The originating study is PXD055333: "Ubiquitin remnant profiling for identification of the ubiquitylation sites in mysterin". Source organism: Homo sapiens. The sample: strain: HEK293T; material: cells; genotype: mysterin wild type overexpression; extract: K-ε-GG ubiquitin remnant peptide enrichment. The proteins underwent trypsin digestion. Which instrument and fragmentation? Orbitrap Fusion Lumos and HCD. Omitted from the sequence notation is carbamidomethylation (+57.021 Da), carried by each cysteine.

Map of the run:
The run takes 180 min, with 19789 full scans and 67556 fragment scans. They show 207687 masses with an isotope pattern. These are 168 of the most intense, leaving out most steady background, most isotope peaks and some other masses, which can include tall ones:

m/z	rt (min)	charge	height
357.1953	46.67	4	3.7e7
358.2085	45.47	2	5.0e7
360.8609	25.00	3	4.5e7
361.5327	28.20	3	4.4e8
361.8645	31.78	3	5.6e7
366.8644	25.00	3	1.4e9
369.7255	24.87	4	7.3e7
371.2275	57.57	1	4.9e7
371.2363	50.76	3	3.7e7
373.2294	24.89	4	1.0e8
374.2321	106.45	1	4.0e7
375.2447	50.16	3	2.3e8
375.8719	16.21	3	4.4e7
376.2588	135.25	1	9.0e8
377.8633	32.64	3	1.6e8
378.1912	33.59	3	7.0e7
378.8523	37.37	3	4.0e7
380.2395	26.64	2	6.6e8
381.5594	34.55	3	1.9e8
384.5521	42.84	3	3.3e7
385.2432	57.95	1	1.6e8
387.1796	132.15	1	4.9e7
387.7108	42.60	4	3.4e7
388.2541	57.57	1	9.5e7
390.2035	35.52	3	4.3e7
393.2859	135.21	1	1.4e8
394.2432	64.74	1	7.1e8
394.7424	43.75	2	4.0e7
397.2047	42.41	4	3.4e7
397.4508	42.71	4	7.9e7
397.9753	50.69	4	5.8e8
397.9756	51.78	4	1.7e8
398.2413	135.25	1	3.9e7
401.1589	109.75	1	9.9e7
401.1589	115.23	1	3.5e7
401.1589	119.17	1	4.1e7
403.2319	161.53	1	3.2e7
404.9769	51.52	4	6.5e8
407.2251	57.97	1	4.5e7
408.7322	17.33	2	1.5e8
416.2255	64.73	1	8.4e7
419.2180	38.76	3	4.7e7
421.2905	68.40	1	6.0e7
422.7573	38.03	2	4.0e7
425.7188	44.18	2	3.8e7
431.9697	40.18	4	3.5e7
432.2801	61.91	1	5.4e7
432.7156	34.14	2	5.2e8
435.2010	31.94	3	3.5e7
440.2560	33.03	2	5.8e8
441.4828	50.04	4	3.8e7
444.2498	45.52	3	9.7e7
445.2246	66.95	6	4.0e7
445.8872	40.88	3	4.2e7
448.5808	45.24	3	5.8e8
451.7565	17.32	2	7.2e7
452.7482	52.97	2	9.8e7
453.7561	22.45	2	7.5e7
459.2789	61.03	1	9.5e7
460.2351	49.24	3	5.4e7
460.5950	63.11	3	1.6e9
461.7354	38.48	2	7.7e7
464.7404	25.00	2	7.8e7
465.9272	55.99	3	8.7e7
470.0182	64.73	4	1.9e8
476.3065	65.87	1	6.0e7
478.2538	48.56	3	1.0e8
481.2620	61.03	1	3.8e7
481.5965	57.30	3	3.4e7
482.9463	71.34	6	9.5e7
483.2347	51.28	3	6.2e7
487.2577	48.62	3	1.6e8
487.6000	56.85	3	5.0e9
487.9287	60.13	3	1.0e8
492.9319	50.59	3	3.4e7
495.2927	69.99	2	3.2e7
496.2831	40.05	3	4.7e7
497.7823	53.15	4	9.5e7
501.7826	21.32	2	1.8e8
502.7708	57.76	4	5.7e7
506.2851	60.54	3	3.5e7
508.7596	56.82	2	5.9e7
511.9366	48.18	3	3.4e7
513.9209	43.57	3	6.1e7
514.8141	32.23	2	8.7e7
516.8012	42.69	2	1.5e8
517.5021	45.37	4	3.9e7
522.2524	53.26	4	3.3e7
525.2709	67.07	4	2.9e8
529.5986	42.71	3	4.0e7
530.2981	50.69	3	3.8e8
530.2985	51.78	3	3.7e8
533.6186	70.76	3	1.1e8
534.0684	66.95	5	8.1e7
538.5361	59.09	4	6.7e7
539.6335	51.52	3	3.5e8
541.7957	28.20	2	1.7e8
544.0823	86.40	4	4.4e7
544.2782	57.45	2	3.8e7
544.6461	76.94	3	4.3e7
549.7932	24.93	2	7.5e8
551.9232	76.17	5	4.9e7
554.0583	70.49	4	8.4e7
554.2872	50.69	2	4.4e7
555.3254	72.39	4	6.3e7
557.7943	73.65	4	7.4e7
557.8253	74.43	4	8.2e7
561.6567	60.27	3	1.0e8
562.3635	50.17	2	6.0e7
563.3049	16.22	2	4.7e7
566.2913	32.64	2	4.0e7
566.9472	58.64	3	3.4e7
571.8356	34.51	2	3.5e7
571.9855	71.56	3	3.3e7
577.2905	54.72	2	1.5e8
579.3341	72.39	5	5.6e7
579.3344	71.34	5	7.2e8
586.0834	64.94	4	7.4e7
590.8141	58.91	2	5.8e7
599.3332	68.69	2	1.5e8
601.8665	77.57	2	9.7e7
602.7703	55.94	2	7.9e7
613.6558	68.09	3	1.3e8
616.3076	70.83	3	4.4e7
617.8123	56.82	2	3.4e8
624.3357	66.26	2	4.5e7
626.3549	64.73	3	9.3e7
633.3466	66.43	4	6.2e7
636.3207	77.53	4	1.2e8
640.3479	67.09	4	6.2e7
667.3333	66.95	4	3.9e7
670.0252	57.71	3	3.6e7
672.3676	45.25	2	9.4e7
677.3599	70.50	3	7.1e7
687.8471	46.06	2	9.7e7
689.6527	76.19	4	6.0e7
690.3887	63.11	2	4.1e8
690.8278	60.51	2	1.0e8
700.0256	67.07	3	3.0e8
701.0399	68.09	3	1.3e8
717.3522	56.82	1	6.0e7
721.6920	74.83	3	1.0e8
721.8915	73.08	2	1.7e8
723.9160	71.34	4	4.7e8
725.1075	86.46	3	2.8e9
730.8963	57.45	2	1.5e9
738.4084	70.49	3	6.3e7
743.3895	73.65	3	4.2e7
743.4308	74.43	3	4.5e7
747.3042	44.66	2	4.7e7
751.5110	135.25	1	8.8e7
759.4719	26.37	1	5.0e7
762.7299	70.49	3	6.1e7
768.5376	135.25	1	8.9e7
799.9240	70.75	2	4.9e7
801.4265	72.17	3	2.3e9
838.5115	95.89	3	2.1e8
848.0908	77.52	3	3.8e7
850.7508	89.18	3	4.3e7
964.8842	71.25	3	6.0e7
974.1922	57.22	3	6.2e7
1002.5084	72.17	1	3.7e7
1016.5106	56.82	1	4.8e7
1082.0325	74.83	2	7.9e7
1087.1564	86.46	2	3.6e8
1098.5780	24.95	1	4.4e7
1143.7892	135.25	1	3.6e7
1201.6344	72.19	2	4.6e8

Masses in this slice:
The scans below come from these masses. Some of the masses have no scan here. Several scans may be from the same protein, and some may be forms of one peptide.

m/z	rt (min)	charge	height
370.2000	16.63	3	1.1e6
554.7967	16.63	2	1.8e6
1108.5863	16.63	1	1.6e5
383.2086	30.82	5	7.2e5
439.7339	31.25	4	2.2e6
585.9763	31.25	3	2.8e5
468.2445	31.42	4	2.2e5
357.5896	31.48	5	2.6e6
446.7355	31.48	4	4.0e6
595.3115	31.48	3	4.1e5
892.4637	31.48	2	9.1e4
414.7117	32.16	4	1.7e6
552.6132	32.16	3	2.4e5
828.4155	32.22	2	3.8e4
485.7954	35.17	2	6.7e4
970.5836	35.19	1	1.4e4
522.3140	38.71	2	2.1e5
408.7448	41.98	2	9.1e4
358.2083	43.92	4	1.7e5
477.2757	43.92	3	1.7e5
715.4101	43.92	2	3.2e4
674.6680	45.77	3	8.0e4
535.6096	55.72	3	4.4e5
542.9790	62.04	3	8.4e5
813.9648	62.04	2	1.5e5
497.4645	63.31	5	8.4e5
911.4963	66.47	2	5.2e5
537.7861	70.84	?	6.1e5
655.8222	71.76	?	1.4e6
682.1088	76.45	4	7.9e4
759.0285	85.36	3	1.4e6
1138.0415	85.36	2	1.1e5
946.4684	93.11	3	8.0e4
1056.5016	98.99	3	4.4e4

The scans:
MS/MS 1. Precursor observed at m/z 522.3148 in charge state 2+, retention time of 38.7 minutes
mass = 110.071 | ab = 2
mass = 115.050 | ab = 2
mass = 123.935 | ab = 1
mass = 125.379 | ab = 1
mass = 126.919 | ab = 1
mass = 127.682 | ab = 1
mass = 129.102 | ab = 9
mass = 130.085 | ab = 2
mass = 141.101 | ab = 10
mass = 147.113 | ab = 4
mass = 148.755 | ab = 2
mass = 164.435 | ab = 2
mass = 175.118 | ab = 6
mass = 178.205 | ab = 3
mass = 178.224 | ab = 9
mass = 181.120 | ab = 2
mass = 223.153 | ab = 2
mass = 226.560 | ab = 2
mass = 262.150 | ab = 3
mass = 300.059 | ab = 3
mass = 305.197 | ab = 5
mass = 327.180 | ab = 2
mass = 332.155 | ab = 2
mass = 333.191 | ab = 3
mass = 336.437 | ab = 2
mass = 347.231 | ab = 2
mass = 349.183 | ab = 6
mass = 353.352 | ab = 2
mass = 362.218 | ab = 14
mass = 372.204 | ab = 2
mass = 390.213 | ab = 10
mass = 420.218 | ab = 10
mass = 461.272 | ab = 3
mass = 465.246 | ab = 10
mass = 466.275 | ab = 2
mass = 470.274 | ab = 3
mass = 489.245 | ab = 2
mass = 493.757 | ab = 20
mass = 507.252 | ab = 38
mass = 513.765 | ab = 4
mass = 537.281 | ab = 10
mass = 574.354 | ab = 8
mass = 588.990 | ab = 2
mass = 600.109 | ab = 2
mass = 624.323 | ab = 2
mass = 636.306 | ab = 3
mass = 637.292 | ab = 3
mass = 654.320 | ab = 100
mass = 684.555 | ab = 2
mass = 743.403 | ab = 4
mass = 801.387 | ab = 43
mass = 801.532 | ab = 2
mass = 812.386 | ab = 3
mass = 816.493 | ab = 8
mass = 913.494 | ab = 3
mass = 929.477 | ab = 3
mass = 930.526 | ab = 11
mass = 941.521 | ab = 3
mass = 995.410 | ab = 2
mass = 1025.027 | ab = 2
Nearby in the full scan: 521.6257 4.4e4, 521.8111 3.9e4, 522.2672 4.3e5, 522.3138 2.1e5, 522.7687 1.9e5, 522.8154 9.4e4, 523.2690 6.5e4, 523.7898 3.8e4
Annotation: 129.102 (y1-H2O), 130.085 (y1-NH3), 147.113 (y1), 347.231 (y3), 461.272 (y4), 470.274 (b3), 574.354 (y5), 816.493 (y6)
Proposed sequence: INK[+114.0429]LNSIK
Reliability: highly likely, 90%

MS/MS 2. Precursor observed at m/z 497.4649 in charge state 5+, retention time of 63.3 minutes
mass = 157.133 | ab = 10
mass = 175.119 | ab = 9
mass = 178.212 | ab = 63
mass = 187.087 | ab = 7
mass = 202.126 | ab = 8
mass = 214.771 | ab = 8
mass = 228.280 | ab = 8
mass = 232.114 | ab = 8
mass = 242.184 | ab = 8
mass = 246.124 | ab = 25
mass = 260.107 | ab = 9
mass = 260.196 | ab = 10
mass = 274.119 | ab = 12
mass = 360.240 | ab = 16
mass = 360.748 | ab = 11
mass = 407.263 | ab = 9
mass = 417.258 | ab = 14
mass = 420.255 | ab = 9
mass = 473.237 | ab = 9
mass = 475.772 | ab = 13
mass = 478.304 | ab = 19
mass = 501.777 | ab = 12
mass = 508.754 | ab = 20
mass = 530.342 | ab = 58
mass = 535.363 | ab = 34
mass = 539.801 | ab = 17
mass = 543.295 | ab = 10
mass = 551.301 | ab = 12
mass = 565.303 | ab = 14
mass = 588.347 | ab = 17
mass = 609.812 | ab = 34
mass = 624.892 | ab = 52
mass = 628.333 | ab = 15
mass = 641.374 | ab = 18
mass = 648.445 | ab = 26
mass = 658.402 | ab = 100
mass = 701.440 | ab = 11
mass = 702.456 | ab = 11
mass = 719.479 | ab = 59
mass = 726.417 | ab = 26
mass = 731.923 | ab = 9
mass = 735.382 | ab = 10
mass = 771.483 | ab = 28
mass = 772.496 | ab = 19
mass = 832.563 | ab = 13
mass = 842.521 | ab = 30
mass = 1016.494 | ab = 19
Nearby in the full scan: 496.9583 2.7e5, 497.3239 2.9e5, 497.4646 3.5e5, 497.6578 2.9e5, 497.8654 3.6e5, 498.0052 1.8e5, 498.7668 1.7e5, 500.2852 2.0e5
Annotation: 260.196 (y2), 420.255 (y7^2), 473.237 (b7^2), 475.772 (y8-NH3^2), 508.754 (b8^2), 539.801 (y9-NH3^2), 565.303 (b9^2), 628.333 (y10^2), 726.417 (y6), 1016.494 (b8)
Proposed sequence: K[+114.0429]DETKTQAIVCQQLDLTHLK
Reliability: more likely than not, 80%
Not ruled out: KDETK[+114.0429]TQAIVCQQLDLTHLK, less likely, 5%
The peaks do not settle the modification site.

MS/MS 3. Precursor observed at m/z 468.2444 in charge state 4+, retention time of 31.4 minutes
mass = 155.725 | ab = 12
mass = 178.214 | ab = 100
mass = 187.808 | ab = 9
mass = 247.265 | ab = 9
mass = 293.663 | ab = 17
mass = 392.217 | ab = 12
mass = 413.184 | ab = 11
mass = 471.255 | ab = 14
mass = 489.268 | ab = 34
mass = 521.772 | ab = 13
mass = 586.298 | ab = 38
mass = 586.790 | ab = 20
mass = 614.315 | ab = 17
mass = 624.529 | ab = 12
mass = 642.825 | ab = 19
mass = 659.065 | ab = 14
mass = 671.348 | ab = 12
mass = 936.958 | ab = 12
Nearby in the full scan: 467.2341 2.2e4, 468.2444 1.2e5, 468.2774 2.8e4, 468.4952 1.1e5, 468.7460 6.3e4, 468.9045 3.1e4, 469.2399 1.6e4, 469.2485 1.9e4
Annotation: 293.663 (y6^2), 392.217 (y4), 471.255 (y5-H2O), 489.268 (y5), 521.772 (b7^2), 642.825 (b9^2), 671.348 (b4)
Proposed sequence: K[+114.0429]K[+114.0429]GEPHHELPPGSTK
Reliability: about even, 40%

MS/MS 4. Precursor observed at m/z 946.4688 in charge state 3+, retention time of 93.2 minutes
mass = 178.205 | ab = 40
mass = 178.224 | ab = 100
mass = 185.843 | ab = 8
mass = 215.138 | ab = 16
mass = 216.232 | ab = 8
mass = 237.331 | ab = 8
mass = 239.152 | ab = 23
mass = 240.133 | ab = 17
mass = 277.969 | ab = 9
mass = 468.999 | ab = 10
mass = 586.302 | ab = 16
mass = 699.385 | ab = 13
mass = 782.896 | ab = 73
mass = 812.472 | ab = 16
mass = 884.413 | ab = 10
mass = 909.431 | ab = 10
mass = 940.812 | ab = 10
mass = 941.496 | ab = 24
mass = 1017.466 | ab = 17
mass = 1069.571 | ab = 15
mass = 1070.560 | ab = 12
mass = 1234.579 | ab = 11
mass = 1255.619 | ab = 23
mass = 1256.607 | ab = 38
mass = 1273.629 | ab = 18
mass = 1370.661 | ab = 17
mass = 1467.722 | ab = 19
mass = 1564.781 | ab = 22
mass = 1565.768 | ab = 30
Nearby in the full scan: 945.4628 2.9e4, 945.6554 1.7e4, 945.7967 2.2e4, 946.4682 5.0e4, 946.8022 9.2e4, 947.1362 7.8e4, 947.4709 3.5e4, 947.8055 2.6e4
Annotation: 215.138 (internal LT), 239.152 (b2-H2O), 240.133 (b2-NH3), 586.302 (y4), 699.385 (y5), 782.896 (y12^2), 812.472 (y6), 941.496 (y7), 1069.571 (y8), 1255.619 (b10-H2O), 1256.607 (b10-NH3), 1273.629 (b10), 1370.661 (b11), 1467.722 (b12), 1564.781 (y12)
Proposed sequence: QKPNLGK[+114.0429]YDDPPDWQEILTYFR
Reliability: highly likely, 85%

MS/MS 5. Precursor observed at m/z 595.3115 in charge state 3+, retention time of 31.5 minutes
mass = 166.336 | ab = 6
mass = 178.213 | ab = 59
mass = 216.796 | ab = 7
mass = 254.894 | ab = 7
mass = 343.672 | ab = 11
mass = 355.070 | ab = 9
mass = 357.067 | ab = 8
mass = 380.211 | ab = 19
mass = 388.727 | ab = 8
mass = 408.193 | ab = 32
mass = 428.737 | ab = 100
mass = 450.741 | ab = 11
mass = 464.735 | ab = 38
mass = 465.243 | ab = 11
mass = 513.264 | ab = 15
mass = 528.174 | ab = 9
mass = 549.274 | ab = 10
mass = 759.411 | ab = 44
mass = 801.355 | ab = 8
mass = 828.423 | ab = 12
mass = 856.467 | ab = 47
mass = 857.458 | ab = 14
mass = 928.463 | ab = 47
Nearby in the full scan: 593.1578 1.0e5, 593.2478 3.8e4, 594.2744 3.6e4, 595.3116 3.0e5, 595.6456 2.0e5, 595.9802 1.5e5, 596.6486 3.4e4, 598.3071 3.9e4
Annotation: 343.672 (b6^2), 380.211 (y6^2), 408.193 (b7^2), 428.737 (y7^2), 464.735 (b8^2), 513.264 (b9^2), 549.274 (b5), 759.411 (y6), 828.423 (y14^2), 856.467 (y7), 928.463 (b8)
Proposed sequence: KGEPHHELPPGSTK[+114.0429]R
Reliability: highly likely, 90%

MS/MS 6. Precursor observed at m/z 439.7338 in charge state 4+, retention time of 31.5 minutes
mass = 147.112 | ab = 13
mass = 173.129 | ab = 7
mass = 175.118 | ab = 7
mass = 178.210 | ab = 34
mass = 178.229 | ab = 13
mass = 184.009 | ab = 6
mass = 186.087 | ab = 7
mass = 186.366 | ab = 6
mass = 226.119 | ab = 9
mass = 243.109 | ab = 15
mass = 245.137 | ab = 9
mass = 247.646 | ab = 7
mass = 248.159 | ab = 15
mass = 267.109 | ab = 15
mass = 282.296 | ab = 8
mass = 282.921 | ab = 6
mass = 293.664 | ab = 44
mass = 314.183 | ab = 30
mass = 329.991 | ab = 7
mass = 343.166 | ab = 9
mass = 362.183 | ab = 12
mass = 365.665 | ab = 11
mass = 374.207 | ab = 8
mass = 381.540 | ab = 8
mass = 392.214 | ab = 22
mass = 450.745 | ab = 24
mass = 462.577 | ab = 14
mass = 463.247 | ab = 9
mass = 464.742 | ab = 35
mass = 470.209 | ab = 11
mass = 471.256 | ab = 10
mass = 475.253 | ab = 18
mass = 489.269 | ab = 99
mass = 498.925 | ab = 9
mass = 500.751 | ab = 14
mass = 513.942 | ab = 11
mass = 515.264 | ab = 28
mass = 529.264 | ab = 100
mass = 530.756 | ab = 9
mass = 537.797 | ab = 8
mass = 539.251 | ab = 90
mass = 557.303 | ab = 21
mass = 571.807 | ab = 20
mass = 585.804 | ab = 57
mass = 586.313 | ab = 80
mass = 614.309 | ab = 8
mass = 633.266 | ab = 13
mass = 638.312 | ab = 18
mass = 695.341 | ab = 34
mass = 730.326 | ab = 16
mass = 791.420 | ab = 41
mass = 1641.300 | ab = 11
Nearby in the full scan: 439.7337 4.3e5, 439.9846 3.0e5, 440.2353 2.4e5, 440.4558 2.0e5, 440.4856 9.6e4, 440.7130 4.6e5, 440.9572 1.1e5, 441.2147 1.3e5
Annotation: 147.112 (y1), 245.137 (y5^2), 248.159 (y2), 267.109 (internal HE), 293.664 (y6^2), 374.207 (y4-H2O), 392.214 (y4), 464.742 (b7^2), 471.256 (y5-H2O), 489.269 (y5), 529.264 (b8^2), 557.303 (b4), 585.804 (b9^2), 586.313 (y6), 791.420 (b6)
Proposed sequence: K[+114.0429]KGEPHHELPPGSTK
Reliability: more likely than not, 75%
Not ruled out: KK[+114.0429]GEPHHELPPGSTK, less likely, 20%
The peaks do not settle the modification site.
Probable second peptide in the scan: GGAGVGSM[+15.9949]TK (2+, m/z 440.71): 186.087 (b3), 243.109 (b4), 539.251 (y5), 633.266 (b8), 695.341 (y7)

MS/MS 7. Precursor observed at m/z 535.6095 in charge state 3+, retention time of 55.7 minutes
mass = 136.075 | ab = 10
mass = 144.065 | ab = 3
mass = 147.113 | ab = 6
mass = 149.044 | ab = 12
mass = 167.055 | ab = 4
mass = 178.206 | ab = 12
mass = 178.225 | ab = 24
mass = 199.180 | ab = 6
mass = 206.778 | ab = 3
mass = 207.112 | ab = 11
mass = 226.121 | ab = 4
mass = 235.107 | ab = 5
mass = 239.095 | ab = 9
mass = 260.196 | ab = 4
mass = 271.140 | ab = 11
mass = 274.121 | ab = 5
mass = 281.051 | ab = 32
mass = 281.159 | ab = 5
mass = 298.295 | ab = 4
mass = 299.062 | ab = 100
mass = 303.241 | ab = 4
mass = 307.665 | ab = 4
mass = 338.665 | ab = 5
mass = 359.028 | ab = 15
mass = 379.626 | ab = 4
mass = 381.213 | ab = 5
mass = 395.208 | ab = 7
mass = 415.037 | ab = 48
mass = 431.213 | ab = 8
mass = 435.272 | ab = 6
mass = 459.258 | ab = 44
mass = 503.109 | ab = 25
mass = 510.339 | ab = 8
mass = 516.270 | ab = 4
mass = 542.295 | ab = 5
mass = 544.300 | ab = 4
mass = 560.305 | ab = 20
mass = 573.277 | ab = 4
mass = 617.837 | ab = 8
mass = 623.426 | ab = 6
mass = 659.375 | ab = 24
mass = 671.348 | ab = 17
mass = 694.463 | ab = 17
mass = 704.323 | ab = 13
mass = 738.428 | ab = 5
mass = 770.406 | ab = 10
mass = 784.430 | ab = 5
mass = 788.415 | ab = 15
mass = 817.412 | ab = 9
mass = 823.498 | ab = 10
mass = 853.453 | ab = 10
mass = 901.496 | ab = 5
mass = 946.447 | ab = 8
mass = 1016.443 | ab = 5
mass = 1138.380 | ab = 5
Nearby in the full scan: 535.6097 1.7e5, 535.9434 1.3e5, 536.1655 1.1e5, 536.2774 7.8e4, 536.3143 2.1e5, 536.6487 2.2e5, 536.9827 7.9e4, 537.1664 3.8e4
Annotation: 147.113 (y1), 431.213 (b3), 459.258 (y4), 542.295 (y5-H2O), 544.300 (b4), 560.305 (y5), 659.375 (y6), 704.323 (b5), 770.406 (y7-H2O), 788.415 (y7), 817.412 (b6), 901.496 (y8), 946.447 (b7)
Proposed sequence: MGK[+114.0429]LCIEVTPQSK
Reliability: almost certain, 99%

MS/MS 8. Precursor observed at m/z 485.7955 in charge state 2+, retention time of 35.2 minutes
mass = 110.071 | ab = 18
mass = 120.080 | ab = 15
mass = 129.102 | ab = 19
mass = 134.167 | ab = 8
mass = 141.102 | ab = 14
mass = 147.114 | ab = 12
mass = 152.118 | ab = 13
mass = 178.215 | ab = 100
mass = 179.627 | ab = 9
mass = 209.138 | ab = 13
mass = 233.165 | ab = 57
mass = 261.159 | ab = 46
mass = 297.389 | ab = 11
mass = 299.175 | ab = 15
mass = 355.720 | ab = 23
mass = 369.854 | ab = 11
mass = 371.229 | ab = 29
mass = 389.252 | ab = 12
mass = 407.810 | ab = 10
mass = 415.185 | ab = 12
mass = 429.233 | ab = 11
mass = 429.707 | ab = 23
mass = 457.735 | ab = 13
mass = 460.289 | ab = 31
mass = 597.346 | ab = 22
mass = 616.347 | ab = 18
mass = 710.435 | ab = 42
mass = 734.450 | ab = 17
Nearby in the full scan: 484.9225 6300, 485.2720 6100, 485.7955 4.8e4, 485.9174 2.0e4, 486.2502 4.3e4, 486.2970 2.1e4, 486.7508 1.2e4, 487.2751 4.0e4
Annotation: 110.071 (imm H), 120.080 (imm F), 129.102 (y1-H2O), 147.114 (y1), 233.165 (a2), 261.159 (b2), 299.175 (y4^2), 355.720 (y5^2), 389.252 (y2), 460.289 (y3), 597.346 (y4), 710.435 (y5)
Proposed sequence: FILHAK[+114.0429]K
Reliability: almost certain, 99%

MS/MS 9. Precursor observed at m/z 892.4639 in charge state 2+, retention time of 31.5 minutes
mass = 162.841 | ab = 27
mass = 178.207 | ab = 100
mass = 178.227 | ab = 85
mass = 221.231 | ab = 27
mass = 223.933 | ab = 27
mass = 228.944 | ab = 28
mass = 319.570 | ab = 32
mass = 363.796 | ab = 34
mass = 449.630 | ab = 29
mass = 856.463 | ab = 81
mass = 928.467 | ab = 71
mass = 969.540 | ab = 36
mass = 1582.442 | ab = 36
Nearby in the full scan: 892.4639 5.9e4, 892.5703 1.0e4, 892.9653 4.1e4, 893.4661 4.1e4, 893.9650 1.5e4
Annotation: 856.463 (y7), 928.467 (b8), 969.540 (y8)
Proposed sequence: KGEPHHELPPGSTK[+114.0429]R
Reliability: about even, 60%

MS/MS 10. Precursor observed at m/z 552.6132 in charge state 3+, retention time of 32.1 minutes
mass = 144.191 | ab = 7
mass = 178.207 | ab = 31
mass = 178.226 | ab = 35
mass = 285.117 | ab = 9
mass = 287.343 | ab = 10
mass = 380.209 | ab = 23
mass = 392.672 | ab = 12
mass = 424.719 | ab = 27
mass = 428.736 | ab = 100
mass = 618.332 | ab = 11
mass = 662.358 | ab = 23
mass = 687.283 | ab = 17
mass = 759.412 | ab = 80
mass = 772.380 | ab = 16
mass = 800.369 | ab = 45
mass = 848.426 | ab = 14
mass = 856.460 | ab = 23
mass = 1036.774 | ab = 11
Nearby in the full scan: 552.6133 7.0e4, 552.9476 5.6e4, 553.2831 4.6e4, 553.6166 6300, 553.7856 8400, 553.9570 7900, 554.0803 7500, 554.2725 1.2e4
Against scan 5, this peptide measures about 128.09 Da lighter. Recurring here: scan 5's y6, y6^2, y7 and y7^2. Shifted by that mass: scan 5's b8 to 800.369 (b7 here).
Annotation: 380.209 (y6^2), 428.736 (y7^2), 618.332 (y10^2), 662.358 (y5), 687.283 (b6), 759.412 (y6), 800.369 (b7), 856.460 (y7)
Proposed sequence: GEPHHELPPGSTK[+114.0429]R
Reliability: highly likely, 90%

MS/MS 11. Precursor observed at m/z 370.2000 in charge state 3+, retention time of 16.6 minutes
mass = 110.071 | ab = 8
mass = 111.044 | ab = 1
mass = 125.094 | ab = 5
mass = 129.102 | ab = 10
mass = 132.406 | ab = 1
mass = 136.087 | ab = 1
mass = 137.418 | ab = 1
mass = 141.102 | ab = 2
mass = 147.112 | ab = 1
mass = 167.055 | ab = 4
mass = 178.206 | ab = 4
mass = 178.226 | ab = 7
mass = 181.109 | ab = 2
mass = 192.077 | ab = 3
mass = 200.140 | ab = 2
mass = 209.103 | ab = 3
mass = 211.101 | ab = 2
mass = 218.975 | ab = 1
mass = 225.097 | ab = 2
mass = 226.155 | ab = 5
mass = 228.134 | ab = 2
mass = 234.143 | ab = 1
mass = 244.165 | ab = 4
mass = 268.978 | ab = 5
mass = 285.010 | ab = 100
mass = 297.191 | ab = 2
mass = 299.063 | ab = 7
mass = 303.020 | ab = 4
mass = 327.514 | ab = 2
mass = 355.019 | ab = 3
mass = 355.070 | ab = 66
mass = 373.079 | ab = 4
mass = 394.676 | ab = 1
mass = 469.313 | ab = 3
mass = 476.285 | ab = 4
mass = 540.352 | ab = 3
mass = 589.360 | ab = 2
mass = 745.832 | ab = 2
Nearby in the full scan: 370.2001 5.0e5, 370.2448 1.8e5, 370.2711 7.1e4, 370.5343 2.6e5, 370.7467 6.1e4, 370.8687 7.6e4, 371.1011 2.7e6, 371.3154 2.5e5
Annotation: 110.071 (imm H), 129.102 (y1-H2O), 147.112 (y1), 181.109 (a2), 209.103 (b2), 234.143 (y2), 476.285 (y3), 589.360 (y4)
Proposed sequence: AHSSHLK[+114.0429]SK
Reliability: highly likely, 90%

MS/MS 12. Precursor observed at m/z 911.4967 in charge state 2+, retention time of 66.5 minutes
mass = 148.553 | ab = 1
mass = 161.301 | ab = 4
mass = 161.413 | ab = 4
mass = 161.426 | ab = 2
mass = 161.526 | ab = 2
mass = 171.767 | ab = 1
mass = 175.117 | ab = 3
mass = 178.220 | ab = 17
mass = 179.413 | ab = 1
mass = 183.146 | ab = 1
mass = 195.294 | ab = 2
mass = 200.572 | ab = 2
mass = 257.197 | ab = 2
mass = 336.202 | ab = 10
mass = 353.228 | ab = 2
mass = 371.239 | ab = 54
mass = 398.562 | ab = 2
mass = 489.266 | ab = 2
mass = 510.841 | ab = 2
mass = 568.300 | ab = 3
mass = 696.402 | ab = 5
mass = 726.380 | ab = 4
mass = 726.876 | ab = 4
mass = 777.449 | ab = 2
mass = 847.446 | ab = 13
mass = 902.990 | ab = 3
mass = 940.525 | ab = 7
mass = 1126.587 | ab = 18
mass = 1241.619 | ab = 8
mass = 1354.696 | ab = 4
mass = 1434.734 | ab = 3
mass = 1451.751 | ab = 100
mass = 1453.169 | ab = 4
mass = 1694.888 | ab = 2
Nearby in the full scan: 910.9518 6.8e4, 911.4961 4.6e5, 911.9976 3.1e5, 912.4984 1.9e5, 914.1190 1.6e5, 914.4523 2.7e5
Annotation: 175.117 (y1), 353.228 (b2-H2O), 371.239 (b2), 696.402 (b5), 726.380 (y12^2), 726.876 (y12^2+i), 847.446 (y13^2), 902.990 (prec-NH3^2), 940.525 (y7), 1126.587 (y9), 1241.619 (y10), 1354.696 (y11), 1434.734 (y12-NH3), 1451.751 (y12)
Proposed sequence: KK[+114.0429]PLDGEYFTLQIR
Reliability: about even, 55%
Not ruled out: K[+114.0429]KPLDGEYFTLQIR, about even, 45%
The peaks do not settle the modification site.

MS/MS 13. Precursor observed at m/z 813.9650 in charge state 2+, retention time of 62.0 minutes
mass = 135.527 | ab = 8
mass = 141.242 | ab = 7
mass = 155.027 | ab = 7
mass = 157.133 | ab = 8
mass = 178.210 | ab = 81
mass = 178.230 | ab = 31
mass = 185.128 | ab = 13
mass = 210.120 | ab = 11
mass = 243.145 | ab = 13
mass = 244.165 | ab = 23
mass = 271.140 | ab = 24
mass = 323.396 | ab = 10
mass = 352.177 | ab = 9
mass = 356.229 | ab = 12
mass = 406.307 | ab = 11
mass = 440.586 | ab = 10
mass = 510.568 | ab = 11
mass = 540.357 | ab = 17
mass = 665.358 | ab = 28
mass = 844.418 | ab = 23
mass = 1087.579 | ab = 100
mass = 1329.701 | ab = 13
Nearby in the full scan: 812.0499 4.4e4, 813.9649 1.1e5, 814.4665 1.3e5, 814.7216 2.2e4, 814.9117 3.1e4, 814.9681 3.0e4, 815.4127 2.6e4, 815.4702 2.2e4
Annotation: 157.133 (a2), 185.128 (b2), 244.165 (y2), 356.229 (internal IK[+114.0429]), 540.357 (b4), 665.358 (y10^2), 1087.579 (y9), 1329.701 (y10)
Proposed sequence: AIIK[+114.0429]PQYVDQIPK
Reliability: highly likely, 90%

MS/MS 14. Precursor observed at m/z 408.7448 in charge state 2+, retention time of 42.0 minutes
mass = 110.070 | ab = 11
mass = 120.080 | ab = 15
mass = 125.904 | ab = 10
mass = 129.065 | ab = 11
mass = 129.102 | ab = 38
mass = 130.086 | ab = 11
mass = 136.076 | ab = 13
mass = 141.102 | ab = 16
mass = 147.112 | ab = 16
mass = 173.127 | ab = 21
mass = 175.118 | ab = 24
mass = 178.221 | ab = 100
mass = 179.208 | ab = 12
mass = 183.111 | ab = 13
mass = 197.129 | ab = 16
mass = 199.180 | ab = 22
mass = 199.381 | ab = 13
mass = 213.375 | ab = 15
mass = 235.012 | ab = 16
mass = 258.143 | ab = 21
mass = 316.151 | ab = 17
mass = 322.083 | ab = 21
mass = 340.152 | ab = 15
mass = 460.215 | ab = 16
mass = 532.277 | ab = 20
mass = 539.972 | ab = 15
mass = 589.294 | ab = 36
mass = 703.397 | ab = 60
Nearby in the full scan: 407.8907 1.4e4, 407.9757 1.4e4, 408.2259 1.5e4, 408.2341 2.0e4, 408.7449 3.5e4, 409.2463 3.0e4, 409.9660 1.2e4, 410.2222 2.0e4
Annotation: none made
Proposed sequence: no reliable match

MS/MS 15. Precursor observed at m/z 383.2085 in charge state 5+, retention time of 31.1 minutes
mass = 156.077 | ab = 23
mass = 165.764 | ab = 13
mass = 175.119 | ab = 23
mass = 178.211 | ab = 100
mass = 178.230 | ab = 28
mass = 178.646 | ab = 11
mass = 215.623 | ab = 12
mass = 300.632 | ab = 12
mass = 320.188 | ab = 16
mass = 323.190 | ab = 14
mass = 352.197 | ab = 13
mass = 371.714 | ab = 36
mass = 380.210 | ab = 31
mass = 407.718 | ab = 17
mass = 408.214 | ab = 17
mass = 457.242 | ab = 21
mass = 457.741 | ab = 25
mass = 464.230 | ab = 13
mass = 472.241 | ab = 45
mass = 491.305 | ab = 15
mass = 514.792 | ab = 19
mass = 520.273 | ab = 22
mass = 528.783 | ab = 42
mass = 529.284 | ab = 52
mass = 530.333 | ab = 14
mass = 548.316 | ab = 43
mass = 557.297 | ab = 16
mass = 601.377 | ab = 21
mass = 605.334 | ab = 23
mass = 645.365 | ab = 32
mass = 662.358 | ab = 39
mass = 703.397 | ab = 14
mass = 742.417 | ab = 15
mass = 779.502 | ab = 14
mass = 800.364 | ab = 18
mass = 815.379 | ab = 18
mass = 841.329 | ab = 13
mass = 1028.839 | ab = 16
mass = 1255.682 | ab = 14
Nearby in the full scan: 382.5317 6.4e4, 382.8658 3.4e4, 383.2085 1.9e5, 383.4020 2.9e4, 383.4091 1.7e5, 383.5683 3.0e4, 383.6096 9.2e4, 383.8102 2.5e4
Annotation: 175.119 (y1), 323.190 (y6^2), 371.714 (y7^2), 548.316 (y5), 557.297 (b4), 645.365 (y6), 742.417 (y7)
Proposed sequence: K[+114.0429]KGEPHHELPPGSTKR
Reliability: about even, 50%
Not ruled out: KK[+114.0429]GEPHHELPPGSTKR, less likely, 35%
The peaks do not settle the modification site.

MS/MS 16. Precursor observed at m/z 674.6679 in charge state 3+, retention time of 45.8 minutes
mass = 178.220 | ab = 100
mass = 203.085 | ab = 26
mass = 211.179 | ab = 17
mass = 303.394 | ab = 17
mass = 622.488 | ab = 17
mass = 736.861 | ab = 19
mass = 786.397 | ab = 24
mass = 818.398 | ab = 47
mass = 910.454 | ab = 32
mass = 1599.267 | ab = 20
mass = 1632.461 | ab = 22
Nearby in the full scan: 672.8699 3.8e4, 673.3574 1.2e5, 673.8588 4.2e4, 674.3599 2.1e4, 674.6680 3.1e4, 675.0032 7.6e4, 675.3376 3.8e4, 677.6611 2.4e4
Annotation: 203.085 (b2), 736.861 (y11^2), 786.397 (y12-CH4SO^2), 818.398 (y12^2), 910.454 (y14^2)
Proposed sequence: AMAIYK[+114.0429]QSQHM[+15.9949]TEVVR
Reliability: about even, 60%

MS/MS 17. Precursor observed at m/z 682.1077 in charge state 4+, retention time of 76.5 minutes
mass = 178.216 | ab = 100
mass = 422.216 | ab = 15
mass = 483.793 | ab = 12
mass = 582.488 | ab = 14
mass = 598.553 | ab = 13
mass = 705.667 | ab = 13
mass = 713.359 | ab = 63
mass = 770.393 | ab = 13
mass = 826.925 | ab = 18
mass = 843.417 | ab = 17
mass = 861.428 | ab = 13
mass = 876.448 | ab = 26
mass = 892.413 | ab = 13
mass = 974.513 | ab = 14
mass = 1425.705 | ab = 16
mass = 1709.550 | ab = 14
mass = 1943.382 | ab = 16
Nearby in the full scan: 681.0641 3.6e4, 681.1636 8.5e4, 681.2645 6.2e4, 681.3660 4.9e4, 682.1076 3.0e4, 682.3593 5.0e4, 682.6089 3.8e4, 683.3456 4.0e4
Annotation: 422.216 (b8-H2O^2), 713.359 (y11^2), 826.925 (y13^2), 843.417 (b8-H2O), 861.428 (b8), 876.448 (y14^2), 974.513 (b9), 1425.705 (y11)
Proposed sequence: KCPFGALSIVNLPSNLEK[+114.0429]ETTHR
Reliability: about even, 60%

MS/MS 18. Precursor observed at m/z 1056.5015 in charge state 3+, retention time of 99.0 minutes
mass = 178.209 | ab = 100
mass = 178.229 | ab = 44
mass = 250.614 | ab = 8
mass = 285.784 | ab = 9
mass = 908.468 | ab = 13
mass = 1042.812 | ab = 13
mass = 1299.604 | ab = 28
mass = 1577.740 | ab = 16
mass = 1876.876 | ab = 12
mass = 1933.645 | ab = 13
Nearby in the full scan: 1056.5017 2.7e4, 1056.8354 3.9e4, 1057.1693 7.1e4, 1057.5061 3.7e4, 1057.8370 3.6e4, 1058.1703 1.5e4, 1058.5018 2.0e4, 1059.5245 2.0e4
Annotation: 908.468 (y8), 1299.604 (y11), 1577.740 (y13), 1876.876 (y16)
Proposed sequence: FACAVVCIQK[+114.0429]ADIFMFDEPSSYLDVK
Reliability: about even, 60%

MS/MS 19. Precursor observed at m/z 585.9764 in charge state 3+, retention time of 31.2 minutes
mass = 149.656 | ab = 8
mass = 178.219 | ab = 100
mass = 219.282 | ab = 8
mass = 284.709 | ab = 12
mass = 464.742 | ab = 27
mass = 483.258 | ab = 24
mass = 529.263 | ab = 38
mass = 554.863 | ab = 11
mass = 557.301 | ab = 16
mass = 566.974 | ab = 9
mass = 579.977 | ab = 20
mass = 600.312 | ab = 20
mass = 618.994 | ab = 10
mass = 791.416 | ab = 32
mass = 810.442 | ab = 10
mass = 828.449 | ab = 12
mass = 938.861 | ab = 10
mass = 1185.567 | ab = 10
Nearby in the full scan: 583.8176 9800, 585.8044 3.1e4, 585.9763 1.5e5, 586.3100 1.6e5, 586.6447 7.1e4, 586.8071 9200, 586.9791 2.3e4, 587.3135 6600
Annotation: 464.742 (b7^2), 483.258 (y9^2), 529.263 (b8^2), 557.301 (b4), 579.977 (prec-H2O^3), 600.312 (y11^2), 791.416 (b6), 810.442 (y8-H2O), 828.449 (y8)
Proposed sequence: K[+114.0429]KGEPHHELPPGSTK
Reliability: about even, 60%
Not ruled out: KK[+114.0429]GEPHHELPPGSTK, less likely, 30%
The peaks do not settle the modification site.

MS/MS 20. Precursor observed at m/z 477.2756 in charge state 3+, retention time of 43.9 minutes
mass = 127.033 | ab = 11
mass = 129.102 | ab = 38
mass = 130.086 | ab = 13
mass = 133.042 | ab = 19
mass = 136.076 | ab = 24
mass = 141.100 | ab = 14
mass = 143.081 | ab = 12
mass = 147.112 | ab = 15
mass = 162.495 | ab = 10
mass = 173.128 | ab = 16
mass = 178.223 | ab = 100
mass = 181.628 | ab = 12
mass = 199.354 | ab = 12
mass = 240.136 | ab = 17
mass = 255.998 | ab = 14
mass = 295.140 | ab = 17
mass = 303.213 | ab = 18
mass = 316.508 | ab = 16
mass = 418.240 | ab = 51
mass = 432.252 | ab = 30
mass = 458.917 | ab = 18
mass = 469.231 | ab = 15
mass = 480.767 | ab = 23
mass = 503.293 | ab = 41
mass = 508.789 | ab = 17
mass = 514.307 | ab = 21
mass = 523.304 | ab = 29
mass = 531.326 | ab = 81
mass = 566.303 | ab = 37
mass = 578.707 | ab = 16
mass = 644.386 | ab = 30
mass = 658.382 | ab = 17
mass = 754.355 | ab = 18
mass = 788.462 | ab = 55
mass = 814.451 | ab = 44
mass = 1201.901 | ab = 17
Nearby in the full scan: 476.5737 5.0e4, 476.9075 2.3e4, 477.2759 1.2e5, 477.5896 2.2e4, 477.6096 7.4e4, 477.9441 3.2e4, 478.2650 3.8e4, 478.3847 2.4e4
Annotation: 129.102 (y1-H2O), 130.086 (y1-NH3), 143.081 (b2), 147.112 (y1), 303.213 (y2), 418.240 (y3), 514.307 (y4-NH3), 523.304 (y10^2), 531.326 (y4), 788.462 (y7)
Proposed sequence: AAK[+114.0429]GTVGSILDRK
Reliability: almost certain, 99%

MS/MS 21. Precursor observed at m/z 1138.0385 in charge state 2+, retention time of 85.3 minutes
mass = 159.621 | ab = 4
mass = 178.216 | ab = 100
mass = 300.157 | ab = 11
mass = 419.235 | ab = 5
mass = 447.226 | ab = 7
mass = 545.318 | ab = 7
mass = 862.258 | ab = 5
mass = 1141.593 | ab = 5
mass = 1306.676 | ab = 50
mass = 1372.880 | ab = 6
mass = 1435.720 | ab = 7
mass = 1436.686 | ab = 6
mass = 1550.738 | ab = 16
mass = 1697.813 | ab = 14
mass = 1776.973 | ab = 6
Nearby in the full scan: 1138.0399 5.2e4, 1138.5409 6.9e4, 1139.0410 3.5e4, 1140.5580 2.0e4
Annotation: 300.157 (b3), 447.226 (b4), 545.318 (y3), 1306.676 (y10), 1435.720 (y11), 1550.738 (y12), 1697.813 (y13)
Proposed sequence: ADIFMFDEPSSYLDVK[+114.0429]QR
Reliability: highly likely, 90%

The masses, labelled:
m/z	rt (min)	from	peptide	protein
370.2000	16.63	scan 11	AHSSHLK[+114.0429]SK	TP53
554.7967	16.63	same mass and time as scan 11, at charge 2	AHSSHLK[+114.0429]SK	TP53
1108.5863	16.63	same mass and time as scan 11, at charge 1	AHSSHLK[+114.0429]SK	TP53
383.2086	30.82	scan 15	K[+114.0429]KGEPHHELPPGSTKR (site uncertain)	TP53
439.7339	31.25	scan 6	K[+114.0429]KGEPHHELPPGSTK (site uncertain)	TP53
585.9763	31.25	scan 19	K[+114.0429]KGEPHHELPPGSTK (site uncertain)	TP53
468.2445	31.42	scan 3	K[+114.0429]K[+114.0429]GEPHHELPPGSTK (only a guess)	TP53, if the peptide is right
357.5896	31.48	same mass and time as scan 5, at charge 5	KGEPHHELPPGSTK[+114.0429]R	TP53
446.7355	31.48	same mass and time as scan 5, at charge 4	KGEPHHELPPGSTK[+114.0429]R	TP53
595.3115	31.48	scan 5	KGEPHHELPPGSTK[+114.0429]R	TP53
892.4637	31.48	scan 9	KGEPHHELPPGSTK[+114.0429]R (uncertain)	TP53, if the peptide is right
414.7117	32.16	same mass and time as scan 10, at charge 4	GEPHHELPPGSTK[+114.0429]R	TP53
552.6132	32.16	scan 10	GEPHHELPPGSTK[+114.0429]R	TP53
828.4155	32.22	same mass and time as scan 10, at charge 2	GEPHHELPPGSTK[+114.0429]R	TP53
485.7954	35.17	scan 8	FILHAK[+114.0429]K	ABCE1
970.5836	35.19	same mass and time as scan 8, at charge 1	FILHAK[+114.0429]K	ABCE1
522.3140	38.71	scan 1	INK[+114.0429]LNSIK	ABCE1
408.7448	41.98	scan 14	unknown	-
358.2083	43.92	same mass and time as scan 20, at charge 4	AAK[+114.0429]GTVGSILDRK	ABCE1
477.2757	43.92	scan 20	AAK[+114.0429]GTVGSILDRK	ABCE1
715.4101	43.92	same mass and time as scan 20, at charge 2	AAK[+114.0429]GTVGSILDRK	ABCE1
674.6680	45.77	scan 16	AMAIYK[+114.0429]QSQHM[+15.9949]TEVVR (uncertain)	TP53, if the peptide is right
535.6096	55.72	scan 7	MGK[+114.0429]LCIEVTPQSK	ABCE1
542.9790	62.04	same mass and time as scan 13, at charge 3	AIIK[+114.0429]PQYVDQIPK	ABCE1
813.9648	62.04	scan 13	AIIK[+114.0429]PQYVDQIPK	ABCE1
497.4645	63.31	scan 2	K[+114.0429]DETKTQAIVCQQLDLTHLK (site uncertain)	ABCE1
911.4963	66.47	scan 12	KK[+114.0429]PLDGEYFTLQIR (site uncertain)	TP53
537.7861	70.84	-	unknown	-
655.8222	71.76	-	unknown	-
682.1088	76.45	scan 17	KCPFGALSIVNLPSNLEK[+114.0429]ETTHR (uncertain)	ABCE1, if the peptide is right
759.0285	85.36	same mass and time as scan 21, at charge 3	ADIFMFDEPSSYLDVK[+114.0429]QR	ABCE1
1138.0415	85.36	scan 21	ADIFMFDEPSSYLDVK[+114.0429]QR	ABCE1
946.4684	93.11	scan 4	QKPNLGK[+114.0429]YDDPPDWQEILTYFR	ABCE1
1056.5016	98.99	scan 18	FACAVVCIQK[+114.0429]ADIFMFDEPSSYLDVK (uncertain)	ABCE1, if the peptide is right

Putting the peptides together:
- Scans 1, 2, 4, 7, 8, 13, 20 and 21: 8 peptides of ATP-binding cassette sub-family E member 1 (ABCE1, P61221). These scans cover residues 34-46, 127-148, 166-210, 235-252, 507-513 and 577-584 of its 599 residues. Scans 17 and 18 may belong here too.
- Scans 5, 6, 10, 11, 12, 15 and 19: 6 peptides of Cellular tumor antigen p53 (TP53, P04637). These scans cover residues 291-306, 320-333 and 364-372 of its 393 residues. Scans 3, 9 and 16 may belong here too.